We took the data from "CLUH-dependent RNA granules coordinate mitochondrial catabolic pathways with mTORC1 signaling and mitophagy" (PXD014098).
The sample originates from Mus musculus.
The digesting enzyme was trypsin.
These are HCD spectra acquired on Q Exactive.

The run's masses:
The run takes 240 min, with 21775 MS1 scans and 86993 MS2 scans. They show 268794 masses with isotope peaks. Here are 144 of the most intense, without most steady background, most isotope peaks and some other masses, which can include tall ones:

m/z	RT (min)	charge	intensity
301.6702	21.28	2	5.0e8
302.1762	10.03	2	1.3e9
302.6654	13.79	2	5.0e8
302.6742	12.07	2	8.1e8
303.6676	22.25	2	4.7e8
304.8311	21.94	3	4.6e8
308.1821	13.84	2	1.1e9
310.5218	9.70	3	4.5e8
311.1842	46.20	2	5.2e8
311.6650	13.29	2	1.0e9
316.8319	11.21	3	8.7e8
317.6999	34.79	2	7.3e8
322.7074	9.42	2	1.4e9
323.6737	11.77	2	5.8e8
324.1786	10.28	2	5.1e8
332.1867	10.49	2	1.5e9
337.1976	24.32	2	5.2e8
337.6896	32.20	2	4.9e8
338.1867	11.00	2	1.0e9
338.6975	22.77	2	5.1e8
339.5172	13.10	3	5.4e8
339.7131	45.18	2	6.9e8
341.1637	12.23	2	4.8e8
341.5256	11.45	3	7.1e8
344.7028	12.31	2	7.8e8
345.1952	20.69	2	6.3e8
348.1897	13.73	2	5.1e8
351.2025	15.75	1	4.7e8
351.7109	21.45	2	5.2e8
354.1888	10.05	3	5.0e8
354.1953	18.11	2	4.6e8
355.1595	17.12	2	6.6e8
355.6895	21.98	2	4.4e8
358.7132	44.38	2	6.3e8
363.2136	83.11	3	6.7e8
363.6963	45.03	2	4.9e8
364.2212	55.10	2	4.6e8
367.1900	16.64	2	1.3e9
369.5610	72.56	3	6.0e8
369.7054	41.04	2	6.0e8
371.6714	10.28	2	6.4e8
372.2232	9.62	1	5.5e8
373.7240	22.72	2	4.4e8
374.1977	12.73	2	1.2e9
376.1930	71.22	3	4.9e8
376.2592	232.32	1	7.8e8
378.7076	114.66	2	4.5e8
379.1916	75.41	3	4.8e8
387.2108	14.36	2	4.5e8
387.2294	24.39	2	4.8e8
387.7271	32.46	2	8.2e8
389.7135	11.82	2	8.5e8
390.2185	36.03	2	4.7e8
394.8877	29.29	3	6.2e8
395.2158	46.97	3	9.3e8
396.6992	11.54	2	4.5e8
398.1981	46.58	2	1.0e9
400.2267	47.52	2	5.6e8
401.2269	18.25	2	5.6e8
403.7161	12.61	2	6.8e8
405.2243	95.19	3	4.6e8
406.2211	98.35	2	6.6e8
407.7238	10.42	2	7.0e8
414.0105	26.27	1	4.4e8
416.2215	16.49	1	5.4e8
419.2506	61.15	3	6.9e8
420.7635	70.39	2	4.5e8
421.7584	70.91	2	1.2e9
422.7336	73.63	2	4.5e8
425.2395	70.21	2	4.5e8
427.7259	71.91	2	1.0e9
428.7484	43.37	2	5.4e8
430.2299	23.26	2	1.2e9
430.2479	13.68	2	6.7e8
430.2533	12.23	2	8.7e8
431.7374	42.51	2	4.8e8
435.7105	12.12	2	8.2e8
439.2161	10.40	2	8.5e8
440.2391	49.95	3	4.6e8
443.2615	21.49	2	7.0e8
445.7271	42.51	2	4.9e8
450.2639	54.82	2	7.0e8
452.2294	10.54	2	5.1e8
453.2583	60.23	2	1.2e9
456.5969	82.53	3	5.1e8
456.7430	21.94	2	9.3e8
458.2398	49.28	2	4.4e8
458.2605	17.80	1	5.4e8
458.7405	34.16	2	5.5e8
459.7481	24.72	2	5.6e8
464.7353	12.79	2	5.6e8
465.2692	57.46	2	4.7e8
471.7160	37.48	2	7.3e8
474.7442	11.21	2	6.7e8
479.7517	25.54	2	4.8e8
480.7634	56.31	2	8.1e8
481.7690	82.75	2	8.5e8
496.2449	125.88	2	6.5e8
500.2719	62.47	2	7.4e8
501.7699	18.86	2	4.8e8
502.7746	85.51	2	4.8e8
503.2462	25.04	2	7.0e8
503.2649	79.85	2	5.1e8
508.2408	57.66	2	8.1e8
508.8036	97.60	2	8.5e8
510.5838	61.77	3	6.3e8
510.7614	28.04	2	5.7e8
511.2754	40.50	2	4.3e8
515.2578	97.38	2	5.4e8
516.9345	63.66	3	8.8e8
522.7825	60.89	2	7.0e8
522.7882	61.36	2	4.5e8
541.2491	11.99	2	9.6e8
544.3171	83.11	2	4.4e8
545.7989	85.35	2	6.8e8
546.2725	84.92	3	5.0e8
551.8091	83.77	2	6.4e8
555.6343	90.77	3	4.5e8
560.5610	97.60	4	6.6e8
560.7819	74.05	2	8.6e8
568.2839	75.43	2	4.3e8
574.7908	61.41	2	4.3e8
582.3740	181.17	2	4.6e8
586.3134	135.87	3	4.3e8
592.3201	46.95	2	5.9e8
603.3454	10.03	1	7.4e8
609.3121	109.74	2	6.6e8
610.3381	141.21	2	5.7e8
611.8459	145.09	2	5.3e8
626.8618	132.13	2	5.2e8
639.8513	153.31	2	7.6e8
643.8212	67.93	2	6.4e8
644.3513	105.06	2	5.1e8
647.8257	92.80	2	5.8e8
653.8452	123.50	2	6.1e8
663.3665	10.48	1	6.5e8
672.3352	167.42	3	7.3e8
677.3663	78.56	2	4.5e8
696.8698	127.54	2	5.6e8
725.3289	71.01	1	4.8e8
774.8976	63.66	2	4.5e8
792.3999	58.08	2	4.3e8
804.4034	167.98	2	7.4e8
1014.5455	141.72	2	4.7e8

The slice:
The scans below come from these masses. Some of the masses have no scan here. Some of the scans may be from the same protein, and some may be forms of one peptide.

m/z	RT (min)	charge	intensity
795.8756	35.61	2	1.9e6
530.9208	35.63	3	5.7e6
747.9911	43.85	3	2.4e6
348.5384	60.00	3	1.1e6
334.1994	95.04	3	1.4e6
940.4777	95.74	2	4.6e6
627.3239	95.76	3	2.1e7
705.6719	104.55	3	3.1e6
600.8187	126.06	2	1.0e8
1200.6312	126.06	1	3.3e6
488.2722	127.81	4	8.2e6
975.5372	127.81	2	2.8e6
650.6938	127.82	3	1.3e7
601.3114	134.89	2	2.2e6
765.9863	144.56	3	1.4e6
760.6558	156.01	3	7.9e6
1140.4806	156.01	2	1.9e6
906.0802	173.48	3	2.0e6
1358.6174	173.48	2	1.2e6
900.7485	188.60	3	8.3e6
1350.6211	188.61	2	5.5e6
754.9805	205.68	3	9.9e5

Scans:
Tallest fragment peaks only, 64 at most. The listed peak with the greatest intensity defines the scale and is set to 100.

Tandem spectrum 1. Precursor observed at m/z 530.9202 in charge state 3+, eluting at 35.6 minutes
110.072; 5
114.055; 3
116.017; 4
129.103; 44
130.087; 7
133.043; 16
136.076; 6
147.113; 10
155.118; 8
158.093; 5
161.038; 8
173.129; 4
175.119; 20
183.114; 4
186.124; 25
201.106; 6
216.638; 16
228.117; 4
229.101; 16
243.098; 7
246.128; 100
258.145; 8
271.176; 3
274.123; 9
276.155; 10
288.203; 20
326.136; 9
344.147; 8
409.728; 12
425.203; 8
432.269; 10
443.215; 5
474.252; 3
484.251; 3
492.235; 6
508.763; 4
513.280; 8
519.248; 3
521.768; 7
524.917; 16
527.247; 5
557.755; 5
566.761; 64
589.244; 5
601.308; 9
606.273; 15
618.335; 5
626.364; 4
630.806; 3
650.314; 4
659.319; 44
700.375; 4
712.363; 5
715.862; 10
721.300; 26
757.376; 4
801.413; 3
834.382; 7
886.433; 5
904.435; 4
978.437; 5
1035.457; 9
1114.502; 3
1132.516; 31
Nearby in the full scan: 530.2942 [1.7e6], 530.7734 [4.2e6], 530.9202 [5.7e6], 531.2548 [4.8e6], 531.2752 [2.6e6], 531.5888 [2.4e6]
Fragment ions: {"y1": 147.113, "y2": 276.155, "y4": 492.235, "y5": 606.273, "y6": 721.300, "y7": 834.382, "y9": 978.437, "y10": 1035.457, "y11": 1132.516, "y11(2+)": 566.761, "y12(2+)": 630.806, "y13(2+)": 659.319, "y14(2+)": 715.862, "b2": 274.123, "b8": 757.376, "y1-18": 129.103, "y1-17": 130.087, "y2-18": 258.145, "y5-17": 589.244, "y11-18": 1114.502, "y11-18(2+)": 557.755, "y13-18(2+)": 650.314, "a1": 133.043, "a2": 246.128, "precursor-18(3+)": 524.917, "int. GK": 186.124, "int. PGGSLD": 527.247}
Suggested sequence: C(+57.02)IGKPGGSLDNSEQ(+0.98)K
Match confidence: 0.99
Alternative assignments: none found
Protein: Mitochondrial import inner membrane translocase subunit Tim13 (Timm13, P62075)

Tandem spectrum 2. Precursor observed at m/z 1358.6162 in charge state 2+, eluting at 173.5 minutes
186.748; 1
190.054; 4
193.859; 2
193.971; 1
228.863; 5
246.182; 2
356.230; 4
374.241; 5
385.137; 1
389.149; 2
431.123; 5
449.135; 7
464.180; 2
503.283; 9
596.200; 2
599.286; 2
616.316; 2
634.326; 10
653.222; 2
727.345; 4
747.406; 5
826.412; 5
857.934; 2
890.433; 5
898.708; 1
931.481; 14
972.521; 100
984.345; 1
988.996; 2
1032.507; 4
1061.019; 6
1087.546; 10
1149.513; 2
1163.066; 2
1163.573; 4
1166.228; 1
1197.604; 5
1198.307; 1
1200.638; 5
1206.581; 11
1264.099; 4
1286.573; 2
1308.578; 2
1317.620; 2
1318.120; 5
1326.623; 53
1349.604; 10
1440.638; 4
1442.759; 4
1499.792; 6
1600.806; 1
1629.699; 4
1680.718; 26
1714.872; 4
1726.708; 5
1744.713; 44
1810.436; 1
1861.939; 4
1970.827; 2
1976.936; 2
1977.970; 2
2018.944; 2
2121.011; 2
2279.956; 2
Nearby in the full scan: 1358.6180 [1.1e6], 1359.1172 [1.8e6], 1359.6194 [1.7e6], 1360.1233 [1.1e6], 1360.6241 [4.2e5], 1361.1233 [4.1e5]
Fragment ions: {"y2": 246.182, "y3": 374.241, "y4": 503.283, "y5": 634.326, "y6": 747.406, "y9": 972.521, "y10": 1087.546, "y11": 1200.638, "y14": 1442.759, "y15": 1499.792, "y16": 1600.806, "y18": 1714.872, "y18(2+)": 857.934, "y19": 1861.939, "y19(2+)": 931.481, "y20(2+)": 988.996, "y21(2+)": 1032.507, "y22": 2121.011, "y22(2+)": 1061.019, "y24(2+)": 1163.066, "y25(2+)": 1206.581, "y26(2+)": 1264.099, "b1": 190.054, "b4": 449.135, "b5": 596.200, "b6": 653.222, "b17": 1629.699, "b18": 1744.713, "y3-18": 356.230, "y5-18": 616.316, "b4-64": 385.137, "b4-18": 431.123, "b9-18": 984.345, "b18-64": 1680.718, "b18-18": 1726.708, "precursor-64(2+)": 1326.623, "precursor-18(2+)": 1349.604, "int. MEQ": 389.149, "int. PGAIME": 599.286, "y24(2+)+i": 1163.573}
Suggested sequence: (+42.01)-M(+15.99)DSGFGSDFGGTGGGKLDPGAIMEQVK
Match confidence: 0.99
Alternative assignments: none found
Protein: Mitochondrial import inner membrane translocase subunit Tim13 (Timm13, P62075)

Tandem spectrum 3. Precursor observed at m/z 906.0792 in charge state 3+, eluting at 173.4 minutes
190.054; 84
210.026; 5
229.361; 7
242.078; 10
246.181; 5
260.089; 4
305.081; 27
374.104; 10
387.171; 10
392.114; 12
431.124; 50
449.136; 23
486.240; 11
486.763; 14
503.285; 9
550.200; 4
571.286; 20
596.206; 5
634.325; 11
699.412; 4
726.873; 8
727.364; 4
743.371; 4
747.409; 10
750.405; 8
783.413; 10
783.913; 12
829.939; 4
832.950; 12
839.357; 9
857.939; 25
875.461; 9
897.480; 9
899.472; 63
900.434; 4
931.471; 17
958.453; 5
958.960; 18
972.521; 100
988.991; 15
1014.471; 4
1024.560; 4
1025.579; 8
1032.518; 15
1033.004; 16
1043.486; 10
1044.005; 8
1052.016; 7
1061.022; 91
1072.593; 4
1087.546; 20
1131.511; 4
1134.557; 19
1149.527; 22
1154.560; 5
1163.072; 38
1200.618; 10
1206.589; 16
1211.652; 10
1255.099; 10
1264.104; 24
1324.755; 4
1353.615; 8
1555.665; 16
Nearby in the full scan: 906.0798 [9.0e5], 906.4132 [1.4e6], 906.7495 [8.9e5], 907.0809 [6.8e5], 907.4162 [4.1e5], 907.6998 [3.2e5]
The same neutral mass as scan 2, in a different charge state and at about the same time. Recurring here: that scan's y18(2+), y19(2+), y20(2+), y21(2+), y22(2+), y24(2+), y25(2+) and y26(2+).
Fragment ions: {"y2": 246.181, "y4": 503.285, "y5": 634.325, "y6": 747.409, "y8": 875.461, "y9": 972.521, "y9(2+)": 486.763, "y10": 1087.546, "y11": 1200.618, "y15(2+)": 750.405, "y18(2+)": 857.939, "y19(2+)": 931.471, "y20(2+)": 988.991, "y21(2+)": 1032.518, "y22(2+)": 1061.022, "y23(2+)": 1134.557, "y24(2+)": 1163.072, "y25(2+)": 1206.589, "y26(2+)": 1264.104, "b1": 190.054, "b2": 305.081, "b3": 392.114, "b4": 449.136, "b5": 596.206, "y22-18(2+)": 1052.016, "y24-17(2+)": 1154.560, "y26-18(2+)": 1255.099, "b3-18": 374.104, "b4-18": 431.124, "int. DSG-18": 242.078, "int. DSG": 260.089}
Suggested sequence: (+42.01)-M(+15.99)DSGFGSDFGGTGGGKLDPGAIMEQVK
Match confidence: 0.99
Alternative assignments: none found
Protein: Mitochondrial import inner membrane translocase subunit Tim13 (Timm13, P62075)

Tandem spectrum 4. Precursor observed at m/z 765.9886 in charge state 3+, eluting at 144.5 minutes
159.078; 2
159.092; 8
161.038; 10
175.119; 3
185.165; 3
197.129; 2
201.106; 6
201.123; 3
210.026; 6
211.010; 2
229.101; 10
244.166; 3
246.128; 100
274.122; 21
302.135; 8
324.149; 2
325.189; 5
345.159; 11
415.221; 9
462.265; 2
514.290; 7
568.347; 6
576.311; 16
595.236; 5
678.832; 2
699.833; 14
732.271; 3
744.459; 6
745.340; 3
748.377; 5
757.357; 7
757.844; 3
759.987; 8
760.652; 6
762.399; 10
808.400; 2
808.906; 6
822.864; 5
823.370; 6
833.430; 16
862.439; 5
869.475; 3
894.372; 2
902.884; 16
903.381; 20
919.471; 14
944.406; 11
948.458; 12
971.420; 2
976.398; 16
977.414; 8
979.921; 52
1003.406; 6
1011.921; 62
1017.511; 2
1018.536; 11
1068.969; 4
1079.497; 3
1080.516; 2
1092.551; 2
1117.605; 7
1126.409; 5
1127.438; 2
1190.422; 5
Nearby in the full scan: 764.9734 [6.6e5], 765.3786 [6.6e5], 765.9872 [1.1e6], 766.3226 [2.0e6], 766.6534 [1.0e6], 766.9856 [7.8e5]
Fragment ions: {"y1": 175.119, "y4": 462.265, "y5": 576.311, "y6": 762.399, "y7": 833.430, "y8": 948.458, "y9": 1079.497, "y11(2+)": 699.833, "y12(2+)": 757.357, "y13(2+)": 822.864, "y14(2+)": 902.884, "y15(2+)": 976.398, "y16(2+)": 1011.921, "b2": 274.122, "b3": 345.159, "b11(2+)": 732.271, "y14-17(2+)": 894.372, "y15-64(2+)": 944.406, "y16-64(2+)": 979.921, "y16-17(2+)": 1003.406, "a2": 246.128, "precursor-18(3+)": 759.987, "int. TV": 201.123, "Imm-W": 159.092, "y13(2+)+i": 823.370, "y14(2+)+i": 903.381}
Suggested sequence: C(+57.02)IAM(+15.99)C(+57.02)MDRYMDAWNTVSR
Match confidence: 0.99
Alternative assignments: none found
Protein: Mitochondrial import inner membrane translocase subunit Tim13 (Timm13, P62075)

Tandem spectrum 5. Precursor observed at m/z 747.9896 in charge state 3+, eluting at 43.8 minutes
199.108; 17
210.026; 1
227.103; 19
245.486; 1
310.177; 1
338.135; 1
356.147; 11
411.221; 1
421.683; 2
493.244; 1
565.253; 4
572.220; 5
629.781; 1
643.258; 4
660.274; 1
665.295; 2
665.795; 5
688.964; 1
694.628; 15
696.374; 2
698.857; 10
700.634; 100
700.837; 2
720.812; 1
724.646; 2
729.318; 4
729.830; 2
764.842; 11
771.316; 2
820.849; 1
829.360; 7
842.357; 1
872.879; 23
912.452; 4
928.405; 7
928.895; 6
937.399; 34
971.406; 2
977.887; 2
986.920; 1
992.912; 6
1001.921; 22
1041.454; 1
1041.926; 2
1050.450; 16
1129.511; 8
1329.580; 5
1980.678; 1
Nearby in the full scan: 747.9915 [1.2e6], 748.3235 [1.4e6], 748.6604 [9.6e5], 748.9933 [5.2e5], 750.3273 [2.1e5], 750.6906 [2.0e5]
Fragment ions: {"y2": 310.177, "y3": 411.221, "y5": 696.374, "y7": 912.452, "y9": 1129.511, "y9(2+)": 565.253, "y10(2+)": 629.781, "y11": 1329.580, "y11(2+)": 665.295, "y12(2+)": 729.318, "y13(2+)": 764.842, "y14(2+)": 829.360, "y15(2+)": 872.879, "y16(2+)": 937.399, "y17(2+)": 1001.921, "y18(2+)": 1050.450, "y18(3+)": 700.634, "y12-17(2+)": 720.812, "y14-17(2+)": 820.849, "y16-18(2+)": 928.405, "y16-17(2+)": 928.895, "y17-18(2+)": 992.912, "y18-18(2+)": 1041.454, "y18-17(2+)": 1041.926, "int. PE-28": 199.108, "int. PE": 227.103, "int. PEE-18": 338.135, "int. PEE": 356.147, "int. PEESE": 572.220, "int. PEESEA": 643.258}
Suggested sequence: AAPEESEAQAEGC(+57.02)SEERTYK
Match confidence: 0.99
Alternative assignments: none found
Protein: H/ACA ribonucleoprotein complex subunit 2 (Nhp2, Q9CRB2)

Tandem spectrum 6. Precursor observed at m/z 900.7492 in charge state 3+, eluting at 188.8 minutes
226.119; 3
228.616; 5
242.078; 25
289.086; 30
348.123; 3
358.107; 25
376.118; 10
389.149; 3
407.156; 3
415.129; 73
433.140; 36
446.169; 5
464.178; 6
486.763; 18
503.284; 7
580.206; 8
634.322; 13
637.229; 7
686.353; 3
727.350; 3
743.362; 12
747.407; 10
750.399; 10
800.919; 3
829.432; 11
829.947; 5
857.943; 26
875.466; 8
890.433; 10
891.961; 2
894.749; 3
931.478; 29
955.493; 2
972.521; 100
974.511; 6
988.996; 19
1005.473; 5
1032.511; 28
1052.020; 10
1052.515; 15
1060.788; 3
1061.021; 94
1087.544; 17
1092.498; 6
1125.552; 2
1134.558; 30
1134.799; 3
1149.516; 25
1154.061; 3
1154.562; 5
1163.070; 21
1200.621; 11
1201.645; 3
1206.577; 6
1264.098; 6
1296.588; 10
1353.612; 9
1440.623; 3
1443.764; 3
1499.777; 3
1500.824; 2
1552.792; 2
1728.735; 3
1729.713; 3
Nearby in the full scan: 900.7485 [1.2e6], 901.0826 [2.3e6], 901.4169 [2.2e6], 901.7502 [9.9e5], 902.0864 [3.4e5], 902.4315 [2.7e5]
Against scan 3, the neutral mass is about 15.99 Da lighter. The peaks in common include scan 3's y19(2+), y20(2+), y21(2+), y22(2+), y23(2+), y24(2+), y25(2+) and y26(2+). Shifted by that mass: scan 3's b2 to 289.086, b3 to 376.118, b4 to 433.140, b5 to 580.206.
Fragment ions: {"y4": 503.284, "y5": 634.322, "y6": 747.407, "y8": 875.466, "y9": 972.521, "y9(2+)": 486.763, "y10": 1087.544, "y11": 1200.621, "y15": 1499.777, "y15(2+)": 750.399, "y16(2+)": 800.919, "y17(2+)": 829.432, "y18(2+)": 857.943, "y19(2+)": 931.478, "y20(2+)": 988.996, "y21(2+)": 1032.511, "y22(2+)": 1061.021, "y23(2+)": 1134.558, "y24(2+)": 1163.070, "y25(2+)": 1206.577, "y26(2+)": 1264.098, "b2": 289.086, "b3": 376.118, "b4": 433.140, "b5": 580.206, "b6": 637.229, "b18": 1728.735, "y9-17": 955.493, "y22-18(2+)": 1052.020, "y22-17(2+)": 1052.515, "y23-18(2+)": 1125.552, "y24-18(2+)": 1154.061, "y24-17(2+)": 1154.562, "b3-18": 358.107, "b4-18": 415.129, "a3": 348.123, "precursor-18(3+)": 894.749, "int. PGA": 226.119, "int. MEQ": 389.149, "int. DSGF": 407.156}
Suggested sequence: (+42.01)-MDSGFGSDFGGTGGGKLDPGAIMEQVK
Match confidence: 0.99
Alternative assignments: none found
Protein: Mitochondrial import inner membrane translocase subunit Tim13 (Timm13, P62075)

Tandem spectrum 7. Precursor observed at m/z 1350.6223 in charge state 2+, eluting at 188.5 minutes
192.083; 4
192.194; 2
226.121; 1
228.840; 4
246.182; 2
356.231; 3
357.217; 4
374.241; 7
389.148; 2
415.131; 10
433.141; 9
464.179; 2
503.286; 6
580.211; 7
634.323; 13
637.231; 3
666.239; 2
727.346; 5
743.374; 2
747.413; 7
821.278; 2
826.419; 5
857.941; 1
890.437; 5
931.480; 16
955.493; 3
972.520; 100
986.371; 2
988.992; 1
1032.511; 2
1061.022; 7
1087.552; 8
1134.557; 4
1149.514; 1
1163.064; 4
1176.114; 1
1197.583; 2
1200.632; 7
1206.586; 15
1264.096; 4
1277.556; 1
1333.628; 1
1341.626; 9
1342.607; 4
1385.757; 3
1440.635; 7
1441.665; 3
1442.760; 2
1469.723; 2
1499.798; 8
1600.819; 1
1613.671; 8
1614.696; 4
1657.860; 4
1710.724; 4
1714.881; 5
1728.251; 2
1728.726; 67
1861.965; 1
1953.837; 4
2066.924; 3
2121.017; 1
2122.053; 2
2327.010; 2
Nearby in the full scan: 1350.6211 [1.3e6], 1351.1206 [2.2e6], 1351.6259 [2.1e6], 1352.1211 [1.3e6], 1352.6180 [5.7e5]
Same neutral mass as scan 6, in a different charge state and at about the same time. Shared peaks include scan 6's y19(2+), y20(2+), y21(2+), y22(2+), y23(2+), y24(2+), y25(2+) and y26(2+).
Fragment ions: {"y2": 246.182, "y3": 374.241, "y4": 503.286, "y5": 634.323, "y6": 747.413, "y9": 972.520, "y10": 1087.552, "y11": 1200.632, "y13": 1385.757, "y14": 1442.760, "y15": 1499.798, "y16": 1600.819, "y17": 1657.860, "y18": 1714.881, "y18(2+)": 857.941, "y19": 1861.965, "y19(2+)": 931.480, "y20(2+)": 988.992, "y21(2+)": 1032.511, "y22": 2121.017, "y22(2+)": 1061.022, "y23(2+)": 1134.557, "y24(2+)": 1163.064, "y25(2+)": 1206.586, "y26(2+)": 1264.096, "b4": 433.141, "b5": 580.211, "b6": 637.231, "b9": 986.371, "b18": 1728.726, "b21": 1953.837, "b22": 2066.924, "b24": 2327.010, "b26(2+)": 1277.556, "y3-18": 356.231, "y3-17": 357.217, "y9-17": 955.493, "y25-18(2+)": 1197.583, "b4-18": 415.131, "b8-18": 821.278, "b18-18": 1710.724, "precursor-18(2+)": 1341.626, "int. PGA": 226.121, "int. MEQ": 389.148}
Suggested sequence: (+42.01)-MDSGFGSDFGGTGGGKLDPGAIMEQVK
Match confidence: 0.99
Alternative assignments: none found
Protein: Mitochondrial import inner membrane translocase subunit Tim13 (Timm13, P62075)

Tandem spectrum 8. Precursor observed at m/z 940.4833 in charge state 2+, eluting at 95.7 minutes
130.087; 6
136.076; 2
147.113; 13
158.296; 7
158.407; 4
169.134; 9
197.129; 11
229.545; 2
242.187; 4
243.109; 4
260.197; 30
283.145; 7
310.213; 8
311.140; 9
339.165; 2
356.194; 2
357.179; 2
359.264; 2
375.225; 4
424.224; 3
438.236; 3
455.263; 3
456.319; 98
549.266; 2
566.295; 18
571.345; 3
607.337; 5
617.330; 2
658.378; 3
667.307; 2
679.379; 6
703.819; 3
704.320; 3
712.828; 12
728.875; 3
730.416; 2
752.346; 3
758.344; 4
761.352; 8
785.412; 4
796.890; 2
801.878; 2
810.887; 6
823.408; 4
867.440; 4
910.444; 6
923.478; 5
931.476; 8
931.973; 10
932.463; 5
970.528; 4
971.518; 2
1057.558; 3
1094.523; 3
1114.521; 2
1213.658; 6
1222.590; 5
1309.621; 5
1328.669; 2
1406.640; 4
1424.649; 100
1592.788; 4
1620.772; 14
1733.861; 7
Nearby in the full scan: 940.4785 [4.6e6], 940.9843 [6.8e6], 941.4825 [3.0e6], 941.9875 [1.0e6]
Fragment ions: {"y1": 147.113, "y2": 260.197, "y3": 359.264, "y4": 456.319, "y5": 571.345, "y6": 658.378, "y9": 970.528, "y10": 1057.558, "y11": 1213.658, "y11(2+)": 607.337, "y12": 1328.669, "y13(2+)": 728.875, "y14(2+)": 785.412, "b2": 311.140, "b3": 424.224, "b5": 667.307, "b6": 823.408, "b7": 910.444, "b9": 1094.523, "b10": 1222.590, "b11": 1309.621, "b12": 1424.649, "b12(2+)": 712.828, "b13(2+)": 761.352, "b14": 1620.772, "b14(2+)": 810.887, "b15": 1733.861, "b15(2+)": 867.440, "y1-17": 130.087, "y2-18": 242.187, "b12-18": 1406.640, "b12-18(2+)": 703.819, "b12-17(2+)": 704.320, "b13-18(2+)": 752.346, "b14-18(2+)": 801.878, "a2": 283.145, "precursor-18(2+)": 931.476, "precursor-17(2+)": 931.973, "int. PV-28": 169.134, "int. PV": 197.129, "int. PVL": 310.213, "int. LQD": 357.179, "Imm-Y": 136.076}
Suggested sequence: FYLQDRSPSQSDPVLK
Match confidence: 0.99
Alternative assignments: none found
Protein: Glyoxalase domain-containing protein 4 (Glod4, Q9CPV4)

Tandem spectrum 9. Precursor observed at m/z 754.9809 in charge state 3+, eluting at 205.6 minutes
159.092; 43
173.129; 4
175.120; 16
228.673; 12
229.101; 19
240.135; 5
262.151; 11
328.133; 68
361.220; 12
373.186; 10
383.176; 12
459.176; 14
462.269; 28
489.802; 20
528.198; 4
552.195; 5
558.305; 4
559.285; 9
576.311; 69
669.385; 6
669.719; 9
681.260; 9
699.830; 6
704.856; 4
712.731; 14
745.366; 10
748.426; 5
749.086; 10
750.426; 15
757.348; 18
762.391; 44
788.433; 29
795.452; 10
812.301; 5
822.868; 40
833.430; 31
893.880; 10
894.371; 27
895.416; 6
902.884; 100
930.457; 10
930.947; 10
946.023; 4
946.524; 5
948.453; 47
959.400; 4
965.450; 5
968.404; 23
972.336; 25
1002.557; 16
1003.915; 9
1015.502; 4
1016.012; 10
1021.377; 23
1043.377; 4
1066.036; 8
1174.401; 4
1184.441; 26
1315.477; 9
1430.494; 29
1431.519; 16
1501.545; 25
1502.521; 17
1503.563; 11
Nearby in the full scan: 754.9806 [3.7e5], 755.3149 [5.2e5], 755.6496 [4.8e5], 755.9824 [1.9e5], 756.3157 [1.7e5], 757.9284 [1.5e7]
Compared with scan 4, the neutral mass is about 33.02 Da lighter. Recurring here: scan 4's y5, y6, y7, y8, y11(2+), y12(2+), y13(2+) and y14(2+).
Fragment ions: {"y1": 175.120, "y2": 262.151, "y3": 361.220, "y4": 462.269, "y5": 576.311, "y6": 762.391, "y7": 833.430, "y8": 948.453, "y11(2+)": 699.830, "y12(2+)": 757.348, "y13(2+)": 822.868, "y14(2+)": 902.884, "y15(2+)": 968.404, "y16(2+)": 1003.915, "b3": 328.133, "b4": 459.176, "b8": 1021.377, "b9": 1184.441, "b10": 1315.477, "b11": 1430.494, "b12": 1501.545, "y5-18": 558.305, "y5-17": 559.285, "y6-17": 745.366, "y6-17(2+)": 373.186, "y14-18(2+)": 893.880, "y14-17(2+)": 894.371, "y15-18(2+)": 959.400, "a2": 229.101, "Imm-W": 159.092}
Suggested sequence: C(+39.99)IAMC(+57.02)MDRYMDAWNTVSR
Match confidence: 0.75
Alternative assignments: none found
Protein: Mitochondrial import inner membrane translocase subunit Tim13 (Timm13, P62075), if the peptide is right

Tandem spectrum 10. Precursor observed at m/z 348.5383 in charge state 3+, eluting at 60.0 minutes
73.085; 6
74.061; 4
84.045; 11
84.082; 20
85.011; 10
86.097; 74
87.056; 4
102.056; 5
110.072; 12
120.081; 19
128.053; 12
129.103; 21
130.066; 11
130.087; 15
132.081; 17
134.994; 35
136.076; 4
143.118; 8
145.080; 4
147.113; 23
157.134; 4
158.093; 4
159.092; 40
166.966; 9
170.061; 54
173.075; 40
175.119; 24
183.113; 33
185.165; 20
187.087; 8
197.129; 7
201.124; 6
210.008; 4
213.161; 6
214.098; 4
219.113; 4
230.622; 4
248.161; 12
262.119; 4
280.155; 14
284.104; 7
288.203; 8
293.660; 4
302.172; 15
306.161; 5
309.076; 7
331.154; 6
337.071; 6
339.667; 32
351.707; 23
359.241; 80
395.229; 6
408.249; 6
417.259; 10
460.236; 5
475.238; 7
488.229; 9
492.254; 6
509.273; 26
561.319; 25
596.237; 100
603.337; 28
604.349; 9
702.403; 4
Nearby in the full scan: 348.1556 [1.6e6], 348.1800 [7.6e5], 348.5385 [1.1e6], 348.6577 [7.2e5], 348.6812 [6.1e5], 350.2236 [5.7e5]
Fragment ions: {"y1": 147.113, "y1(2+)": 74.061, "y3": 417.259, "y4": 603.337, "y4(2+)": 302.172, "y5": 702.403, "y5(2+)": 351.707, "y6(2+)": 408.249, "y1-18": 129.103, "y1-17": 130.087, "y4-17(2+)": 293.660, "a1": 102.056, "a2": 201.124, "Imm-E-18": 84.045, "Imm-K-17": 84.082, "Imm-L/I": 86.097, "Imm-N": 87.056, "Imm-W": 159.092}
Suggested sequence: EVIVWNRK
Match confidence: 0.98
Alternative assignments: none found
Protein: Golgi-resident adenosine 3',5'-bisphosphate 3'-phosphatase (Bpnt2, Q80V26)

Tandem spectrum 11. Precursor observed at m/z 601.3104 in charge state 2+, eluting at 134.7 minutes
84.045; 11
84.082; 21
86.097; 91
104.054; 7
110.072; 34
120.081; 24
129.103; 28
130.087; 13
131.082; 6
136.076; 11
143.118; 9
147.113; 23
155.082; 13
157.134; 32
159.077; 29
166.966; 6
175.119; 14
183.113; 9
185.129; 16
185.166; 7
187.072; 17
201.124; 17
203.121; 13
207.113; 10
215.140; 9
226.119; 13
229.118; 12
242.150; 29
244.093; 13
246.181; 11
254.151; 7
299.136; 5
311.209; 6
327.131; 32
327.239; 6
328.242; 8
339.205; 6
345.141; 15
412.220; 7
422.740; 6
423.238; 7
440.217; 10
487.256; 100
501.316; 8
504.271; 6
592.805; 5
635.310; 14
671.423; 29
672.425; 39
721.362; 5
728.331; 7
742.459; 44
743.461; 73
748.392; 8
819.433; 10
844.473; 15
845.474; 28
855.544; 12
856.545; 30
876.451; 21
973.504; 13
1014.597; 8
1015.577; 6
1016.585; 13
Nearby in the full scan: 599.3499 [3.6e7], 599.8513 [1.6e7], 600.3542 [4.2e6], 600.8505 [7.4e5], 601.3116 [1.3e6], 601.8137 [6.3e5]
Fragment ions: {"y1": 147.113, "y2": 246.181, "y4": 504.271, "y5": 635.310, "y6": 748.392, "y7": 819.433, "y8": 876.451, "y9": 973.504, "y9(2+)": 487.256, "b2": 229.118, "y1-18": 129.103, "y1-17": 130.087, "a2": 201.124, "int. PGA": 226.119, "int. GAI": 242.150, "int. PGAI": 339.205, "Imm-E-18": 84.045, "Imm-K-17": 84.082, "Imm-L/I": 86.097, "Imm-M": 104.054}
Suggested sequence: LDPGAIMEQ(+0.98)VK
Match confidence: 0.98
Alternative assignments: none found
Protein: Mitochondrial import inner membrane translocase subunit Tim13 (Timm13, P62075)

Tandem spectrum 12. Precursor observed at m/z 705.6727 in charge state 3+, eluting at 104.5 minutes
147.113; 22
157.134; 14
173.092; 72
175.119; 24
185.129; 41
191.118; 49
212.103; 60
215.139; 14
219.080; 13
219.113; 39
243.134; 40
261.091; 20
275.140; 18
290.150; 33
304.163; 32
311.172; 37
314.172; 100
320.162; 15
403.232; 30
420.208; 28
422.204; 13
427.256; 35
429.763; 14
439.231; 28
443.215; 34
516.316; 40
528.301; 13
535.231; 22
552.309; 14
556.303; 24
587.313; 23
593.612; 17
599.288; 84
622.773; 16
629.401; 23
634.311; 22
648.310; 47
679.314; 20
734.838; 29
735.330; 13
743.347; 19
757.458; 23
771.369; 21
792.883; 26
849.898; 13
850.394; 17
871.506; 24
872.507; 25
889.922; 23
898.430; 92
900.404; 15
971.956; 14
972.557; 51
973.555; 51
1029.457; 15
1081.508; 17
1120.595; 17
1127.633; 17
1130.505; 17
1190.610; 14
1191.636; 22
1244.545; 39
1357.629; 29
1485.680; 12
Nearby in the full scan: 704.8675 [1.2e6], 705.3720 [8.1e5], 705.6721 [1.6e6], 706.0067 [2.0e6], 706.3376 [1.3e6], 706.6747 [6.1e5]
Fragment ions: {"y1": 147.113, "y4": 420.208, "y5": 535.231, "y6": 634.311, "y7": 771.369, "y8": 900.404, "y9": 1029.457, "y10": 1130.505, "y11": 1244.545, "y11(2+)": 622.773, "y12": 1357.629, "y12(2+)": 679.314, "y13": 1485.680, "y13(2+)": 743.347, "y14(2+)": 792.883, "y15(2+)": 849.898, "y16(2+)": 898.430, "y16(3+)": 599.288, "y17(2+)": 971.956, "y17(3+)": 648.310, "b2": 173.092, "b3": 320.162, "y13-17(2+)": 734.838, "y16-17(2+)": 889.922, "int. PNV": 311.172, "int. PNVQ": 439.231, "y15(2+)+i": 850.394}
Suggested sequence: TAFPNVQINTEEHVDASDK
Match confidence: 0.99
Alternative assignments: none found
Protein: Golgi-resident adenosine 3',5'-bisphosphate 3'-phosphatase (Bpnt2, Q80V26)
Likely co-fragmented peptide: AFAM(+15.99)TNQILVER, 2+, precursor 704.86. Ions: y1 175.119, b2 219.113, b3 290.150, y2 304.163, y3 403.232, y4 516.316, y5 629.401, y6 757.458, y7 871.506

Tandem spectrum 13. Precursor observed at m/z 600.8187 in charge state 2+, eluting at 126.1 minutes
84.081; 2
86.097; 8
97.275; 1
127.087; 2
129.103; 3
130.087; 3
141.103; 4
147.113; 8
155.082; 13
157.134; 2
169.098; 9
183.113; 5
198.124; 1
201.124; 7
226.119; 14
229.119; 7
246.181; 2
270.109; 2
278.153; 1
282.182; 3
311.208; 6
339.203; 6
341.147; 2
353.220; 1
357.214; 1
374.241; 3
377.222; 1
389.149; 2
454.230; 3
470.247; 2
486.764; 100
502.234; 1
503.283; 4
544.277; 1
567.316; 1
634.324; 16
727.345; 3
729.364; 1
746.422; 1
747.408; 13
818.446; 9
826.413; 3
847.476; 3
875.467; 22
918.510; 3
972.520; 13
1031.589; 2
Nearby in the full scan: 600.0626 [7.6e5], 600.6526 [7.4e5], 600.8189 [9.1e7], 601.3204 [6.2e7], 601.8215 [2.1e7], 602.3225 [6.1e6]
Relative to scan 11, the neutral mass is about 0.98 Da lighter. The peaks in common include scan 11's b2, y1 and y2. Moved by the same mass: scan 11's y4 to 503.283, y5 to 634.324, y6 to 747.408, y7 to 818.446, y8 to 875.467.
Fragment ions: {"y1": 147.113, "y2": 246.181, "y3": 374.241, "y4": 503.283, "y5": 634.324, "y6": 747.408, "y7": 818.446, "y8": 875.467, "y9": 972.520, "y9(2+)": 486.764, "y10(2+)": 544.277, "b2": 229.119, "b5": 454.230, "b6": 567.316, "y1-18": 129.103, "y1-17": 130.087, "y3-17": 357.214, "a2": 201.124, "int. PG-28": 127.087, "int. PG": 155.082, "int. PGA": 226.119, "int. DPG": 270.109, "int. PGAI": 339.203, "int. DPGA": 341.147, "int. MEQ": 389.149, "int. PGAIM": 470.247, "int. IMEQ": 502.234, "Imm-K-17": 84.081, "Imm-L/I": 86.097}
Suggested sequence: LDPGAIMEQVK
Match confidence: 0.99
Alternative assignments: none found
Protein: Mitochondrial import inner membrane translocase subunit Tim13 (Timm13, P62075)

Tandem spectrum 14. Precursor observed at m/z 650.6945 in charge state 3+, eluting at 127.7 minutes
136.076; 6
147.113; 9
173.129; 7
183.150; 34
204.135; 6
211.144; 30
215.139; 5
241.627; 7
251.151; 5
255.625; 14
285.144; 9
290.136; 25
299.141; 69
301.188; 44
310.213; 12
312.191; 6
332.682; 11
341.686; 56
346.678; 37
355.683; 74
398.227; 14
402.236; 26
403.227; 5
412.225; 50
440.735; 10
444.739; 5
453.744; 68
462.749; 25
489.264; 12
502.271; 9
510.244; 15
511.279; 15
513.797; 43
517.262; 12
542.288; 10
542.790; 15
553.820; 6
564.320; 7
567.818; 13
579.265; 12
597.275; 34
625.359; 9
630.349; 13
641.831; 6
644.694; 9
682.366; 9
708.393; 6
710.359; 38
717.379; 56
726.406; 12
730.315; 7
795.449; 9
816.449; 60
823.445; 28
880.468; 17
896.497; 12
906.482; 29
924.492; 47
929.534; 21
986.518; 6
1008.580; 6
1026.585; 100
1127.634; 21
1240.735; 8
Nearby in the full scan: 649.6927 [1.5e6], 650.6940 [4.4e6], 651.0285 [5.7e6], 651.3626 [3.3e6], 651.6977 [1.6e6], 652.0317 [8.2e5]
Fragment ions: {"y1": 147.113, "y2": 204.135, "y3": 301.188, "y4": 402.236, "y5": 517.262, "y6": 630.349, "y7": 717.379, "y8": 816.449, "y9": 929.534, "y10": 1026.585, "y10(2+)": 513.797, "y11": 1127.634, "y11(2+)": 564.320, "b4": 510.244, "b4(2+)": 255.625, "b5": 597.275, "b5(2+)": 299.141, "b6": 710.359, "b6(2+)": 355.683, "b7": 823.445, "b7(2+)": 412.225, "b8": 924.492, "b8(2+)": 462.749, "b9(2+)": 511.279, "b10(2+)": 567.818, "y10-18": 1008.580, "b5-18": 579.265, "b5-18(2+)": 290.136, "b6-18(2+)": 346.678, "b8-18": 906.482, "b8-18(2+)": 453.744, "b9-18(2+)": 502.271, "a6": 682.366, "a7": 795.449, "a8": 896.497, "precursor-18(3+)": 644.694, "int. PL-28": 183.150, "int. PL": 211.144, "int. LT": 215.139, "int. PLV": 310.213, "int. LTP": 312.191, "int. PLVSLD": 625.359}
Suggested sequence: RESHSILTPLVSLDTPGK
Match confidence: 0.99
Alternative assignments: none found
Protein: Glyoxalase domain-containing protein 4 (Glod4, Q9CPV4)

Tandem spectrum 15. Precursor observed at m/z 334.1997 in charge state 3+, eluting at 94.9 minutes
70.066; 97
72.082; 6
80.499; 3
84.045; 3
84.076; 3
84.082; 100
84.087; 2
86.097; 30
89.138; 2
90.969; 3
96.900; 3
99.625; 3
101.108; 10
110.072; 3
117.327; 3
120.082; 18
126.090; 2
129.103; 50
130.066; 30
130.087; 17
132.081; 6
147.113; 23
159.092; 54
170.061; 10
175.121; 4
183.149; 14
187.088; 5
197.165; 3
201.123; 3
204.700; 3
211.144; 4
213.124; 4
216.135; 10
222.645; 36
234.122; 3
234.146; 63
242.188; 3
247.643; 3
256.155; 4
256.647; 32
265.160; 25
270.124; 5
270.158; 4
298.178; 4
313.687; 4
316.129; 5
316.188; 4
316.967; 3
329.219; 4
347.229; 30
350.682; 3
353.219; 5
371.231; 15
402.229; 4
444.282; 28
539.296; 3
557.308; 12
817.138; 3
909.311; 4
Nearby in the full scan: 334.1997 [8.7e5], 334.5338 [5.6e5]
Fragment ions: {"y1": 147.113, "y2": 234.146, "y3": 347.229, "y4": 444.282, "y4(2+)": 222.645, "b2": 242.188, "b3": 371.231, "b4": 557.308, "y1-18": 129.103, "y1-17": 130.087, "y2-18": 216.135, "y3-18": 329.219, "b3-18": 353.219, "b4-18": 539.296, "a1": 101.108, "int. PL-28": 183.149, "int. LS": 201.123, "int. PL": 211.144, "int. PLS": 298.178, "int. EW": 316.129, "Imm-P": 70.066, "Imm-E-18": 84.045, "Imm-K-17": 84.082, "Imm-L/I": 86.097, "Imm-W": 159.092}
Suggested sequence: KLEWPLSK
Match confidence: 0.99
Alternative assignments: none found
Protein: Glyoxalase domain-containing protein 4 (Glod4, Q9CPV4)

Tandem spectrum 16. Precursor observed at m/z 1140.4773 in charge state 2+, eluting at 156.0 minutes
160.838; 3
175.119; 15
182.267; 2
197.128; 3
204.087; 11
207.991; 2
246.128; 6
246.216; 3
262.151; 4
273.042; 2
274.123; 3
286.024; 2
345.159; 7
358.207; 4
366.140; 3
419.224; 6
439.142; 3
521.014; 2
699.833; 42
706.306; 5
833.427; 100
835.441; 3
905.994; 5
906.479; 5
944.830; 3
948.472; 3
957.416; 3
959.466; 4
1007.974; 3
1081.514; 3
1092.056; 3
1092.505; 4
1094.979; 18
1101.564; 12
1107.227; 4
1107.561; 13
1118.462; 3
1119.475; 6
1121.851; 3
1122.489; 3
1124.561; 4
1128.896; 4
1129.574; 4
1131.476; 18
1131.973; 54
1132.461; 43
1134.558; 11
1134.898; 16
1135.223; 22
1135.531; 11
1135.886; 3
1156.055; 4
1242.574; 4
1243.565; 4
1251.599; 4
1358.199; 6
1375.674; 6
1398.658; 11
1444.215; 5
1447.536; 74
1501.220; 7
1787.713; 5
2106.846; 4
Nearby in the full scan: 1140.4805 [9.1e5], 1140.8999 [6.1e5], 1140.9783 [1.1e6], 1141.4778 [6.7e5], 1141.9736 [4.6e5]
Compared with scan 4, this peptide measures about 16.00 Da lighter. Shared peaks include that scan's b2, b3, y1, y7 and y11(2+).
Fragment ions: {"y1": 175.119, "y2": 262.151, "y7": 833.427, "y10": 1242.574, "y11": 1398.658, "y11(2+)": 699.833, "b2": 274.123, "b3": 345.159, "b11": 1447.536, "y14-17": 1787.713, "a2": 246.128, "precursor-18(2+)": 1131.476, "precursor-17(2+)": 1131.973}
Suggested sequence: C(+57.02)IAMC(+57.02)MDRYMDAWNTVSR
Match confidence: 0.90
Alternative assignments: none found
Protein: Mitochondrial import inner membrane translocase subunit Tim13 (Timm13, P62075)

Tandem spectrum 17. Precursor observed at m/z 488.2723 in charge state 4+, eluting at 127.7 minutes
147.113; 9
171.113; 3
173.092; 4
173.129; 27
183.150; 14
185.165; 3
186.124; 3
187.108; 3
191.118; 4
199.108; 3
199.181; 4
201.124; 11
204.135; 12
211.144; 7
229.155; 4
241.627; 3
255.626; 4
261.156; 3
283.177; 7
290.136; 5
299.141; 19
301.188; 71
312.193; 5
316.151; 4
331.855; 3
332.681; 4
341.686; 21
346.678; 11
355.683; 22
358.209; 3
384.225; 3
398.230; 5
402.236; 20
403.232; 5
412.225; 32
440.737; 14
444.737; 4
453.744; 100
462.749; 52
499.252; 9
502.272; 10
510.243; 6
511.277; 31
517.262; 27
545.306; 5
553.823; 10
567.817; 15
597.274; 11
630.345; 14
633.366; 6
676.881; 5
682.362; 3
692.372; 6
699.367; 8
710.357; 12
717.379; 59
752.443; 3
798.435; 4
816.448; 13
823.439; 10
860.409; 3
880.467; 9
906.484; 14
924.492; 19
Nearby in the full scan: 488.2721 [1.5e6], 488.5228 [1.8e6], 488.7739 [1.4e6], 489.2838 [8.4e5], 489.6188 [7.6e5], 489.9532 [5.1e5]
Same neutral mass as scan 14, at another charge and at about the same time. The peaks in common include that scan's y1, y2, y3, y4, y5, y6, y7 and y8.
Fragment ions: {"y1": 147.113, "y2": 204.135, "y3": 301.188, "y4": 402.236, "y5": 517.262, "y6": 630.345, "y7": 717.379, "y8": 816.448, "b4": 510.243, "b4(2+)": 255.626, "b5": 597.274, "b5(2+)": 299.141, "b6": 710.357, "b6(2+)": 355.683, "b7": 823.439, "b7(2+)": 412.225, "b8": 924.492, "b8(2+)": 462.749, "b9(2+)": 511.277, "b10(2+)": 567.817, "y2-18": 186.124, "y2-17": 187.108, "y3-18": 283.177, "y4-18": 384.225, "y5-18": 499.252, "y7-18": 699.367, "y8-18": 798.435, "b5-18(2+)": 290.136, "b6-18(2+)": 346.678, "b8-18": 906.484, "b8-18(2+)": 453.744, "b9-18(2+)": 502.272, "a6": 682.362, "int. TP-28": 171.113, "int. SI-28": 173.129, "int. PL-28": 183.150, "int. TP": 199.108, "int. SI": 201.124, "int. PL": 211.144, "int. LTP": 312.193, "int. SLD": 316.151}
Suggested sequence: RESHSILTPLVSLDTPGK
Match confidence: 0.99
Alternative assignments: none found
Protein: Glyoxalase domain-containing protein 4 (Glod4, Q9CPV4)

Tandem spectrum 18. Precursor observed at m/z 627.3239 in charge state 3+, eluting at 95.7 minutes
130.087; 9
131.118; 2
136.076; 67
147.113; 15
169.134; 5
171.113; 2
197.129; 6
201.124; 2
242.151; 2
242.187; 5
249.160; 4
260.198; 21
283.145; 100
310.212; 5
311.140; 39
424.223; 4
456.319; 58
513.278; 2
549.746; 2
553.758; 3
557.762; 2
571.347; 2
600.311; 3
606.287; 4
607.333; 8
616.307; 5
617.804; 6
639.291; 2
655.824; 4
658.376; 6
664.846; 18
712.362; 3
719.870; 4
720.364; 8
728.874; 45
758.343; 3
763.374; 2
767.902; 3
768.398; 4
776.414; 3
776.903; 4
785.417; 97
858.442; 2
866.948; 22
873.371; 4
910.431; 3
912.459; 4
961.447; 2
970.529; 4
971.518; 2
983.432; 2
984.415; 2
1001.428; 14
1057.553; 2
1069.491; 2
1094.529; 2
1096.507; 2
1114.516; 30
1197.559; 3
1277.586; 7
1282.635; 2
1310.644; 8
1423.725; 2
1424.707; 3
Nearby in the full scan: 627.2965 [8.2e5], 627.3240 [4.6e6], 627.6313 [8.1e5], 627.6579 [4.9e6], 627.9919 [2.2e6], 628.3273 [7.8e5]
Same neutral mass as scan 8, in a different charge state and at about the same time. Recurring here: scan 8's y4, y5, y6, y9, y10, y11(2+), y13(2+) and y14(2+).
Fragment ions: {"y1": 147.113, "y2": 260.198, "y4": 456.319, "y5": 571.347, "y6": 658.376, "y9": 970.529, "y10": 1057.553, "y11(2+)": 607.333, "y12(2+)": 664.846, "y13(2+)": 728.874, "y14(2+)": 785.417, "y15(2+)": 866.948, "b2": 311.140, "b3": 424.223, "b9": 1094.529, "y1-17": 130.087, "y2-18": 242.187, "y13-18(2+)": 719.870, "y13-17(2+)": 720.364, "y14-18(2+)": 776.414, "y14-17(2+)": 776.903, "y15-17(2+)": 858.442, "a2": 283.145, "int. PV-28": 169.134, "int. PV": 197.129, "int. LQ": 242.151, "int. PVL": 310.212, "int. LQDR": 513.278, "Imm-Y": 136.076}
Suggested sequence: FYLQDRSPSQSDPVLK
Match confidence: 0.99
Alternative assignments: none found
Protein: Glyoxalase domain-containing protein 4 (Glod4, Q9CPV4)

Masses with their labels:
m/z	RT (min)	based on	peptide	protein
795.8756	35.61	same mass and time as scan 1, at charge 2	C(+57.02)IGKPGGSLDNSEQ(+0.98)K	Timm13
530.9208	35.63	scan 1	C(+57.02)IGKPGGSLDNSEQ(+0.98)K	Timm13
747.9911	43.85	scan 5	AAPEESEAQAEGC(+57.02)SEERTYK	Nhp2
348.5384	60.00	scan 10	EVIVWNRK	Bpnt2
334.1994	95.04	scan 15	KLEWPLSK	Glod4
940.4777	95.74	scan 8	FYLQDRSPSQSDPVLK	Glod4
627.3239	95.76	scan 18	FYLQDRSPSQSDPVLK	Glod4
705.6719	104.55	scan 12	TAFPNVQINTEEHVDASDK	Bpnt2
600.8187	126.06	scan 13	LDPGAIMEQVK	Timm13
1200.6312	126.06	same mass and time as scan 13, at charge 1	LDPGAIMEQVK	Timm13
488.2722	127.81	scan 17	RESHSILTPLVSLDTPGK	Glod4
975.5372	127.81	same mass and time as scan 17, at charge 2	RESHSILTPLVSLDTPGK	Glod4
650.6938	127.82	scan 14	RESHSILTPLVSLDTPGK	Glod4
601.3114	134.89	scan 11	LDPGAIMEQ(+0.98)VK	Timm13
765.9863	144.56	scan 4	C(+57.02)IAM(+15.99)C(+57.02)MDRYMDAWNTVSR	Timm13
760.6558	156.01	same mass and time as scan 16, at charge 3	C(+57.02)IAMC(+57.02)MDRYMDAWNTVSR	Timm13
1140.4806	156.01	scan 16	C(+57.02)IAMC(+57.02)MDRYMDAWNTVSR	Timm13
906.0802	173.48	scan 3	(+42.01)-M(+15.99)DSGFGSDFGGTGGGKLDPGAIMEQVK	Timm13
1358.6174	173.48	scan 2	(+42.01)-M(+15.99)DSGFGSDFGGTGGGKLDPGAIMEQVK	Timm13
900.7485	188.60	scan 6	(+42.01)-MDSGFGSDFGGTGGGKLDPGAIMEQVK	Timm13
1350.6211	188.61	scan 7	(+42.01)-MDSGFGSDFGGTGGGKLDPGAIMEQVK	Timm13
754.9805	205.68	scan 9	C(+39.99)IAMC(+57.02)MDRYMDAWNTVSR (uncertain)	Timm13, if the peptide is right

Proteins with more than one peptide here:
- Scans 1, 2, 3, 4, 6, 7, 11, 13 and 16: 4 peptides of Mitochondrial import inner membrane translocase subunit Tim13 (Timm13, P62075). These scans cover residues 1-27 and 50-82 of its 95 residues. Scan 9 may belong here too.
- Scans 8, 14, 15, 17 and 18: 3 peptides of Glyoxalase domain-containing protein 4 (Glod4, Q9CPV4). These scans cover residues 102-109, 125-140 and 220-237 of its 298 residues.
- Scans 10 and 12: 2 peptides of Golgi-resident adenosine 3',5'-bisphosphate 3'-phosphatase (Bpnt2, Q80V26). These scans cover residues 121-147 of its 356 residues.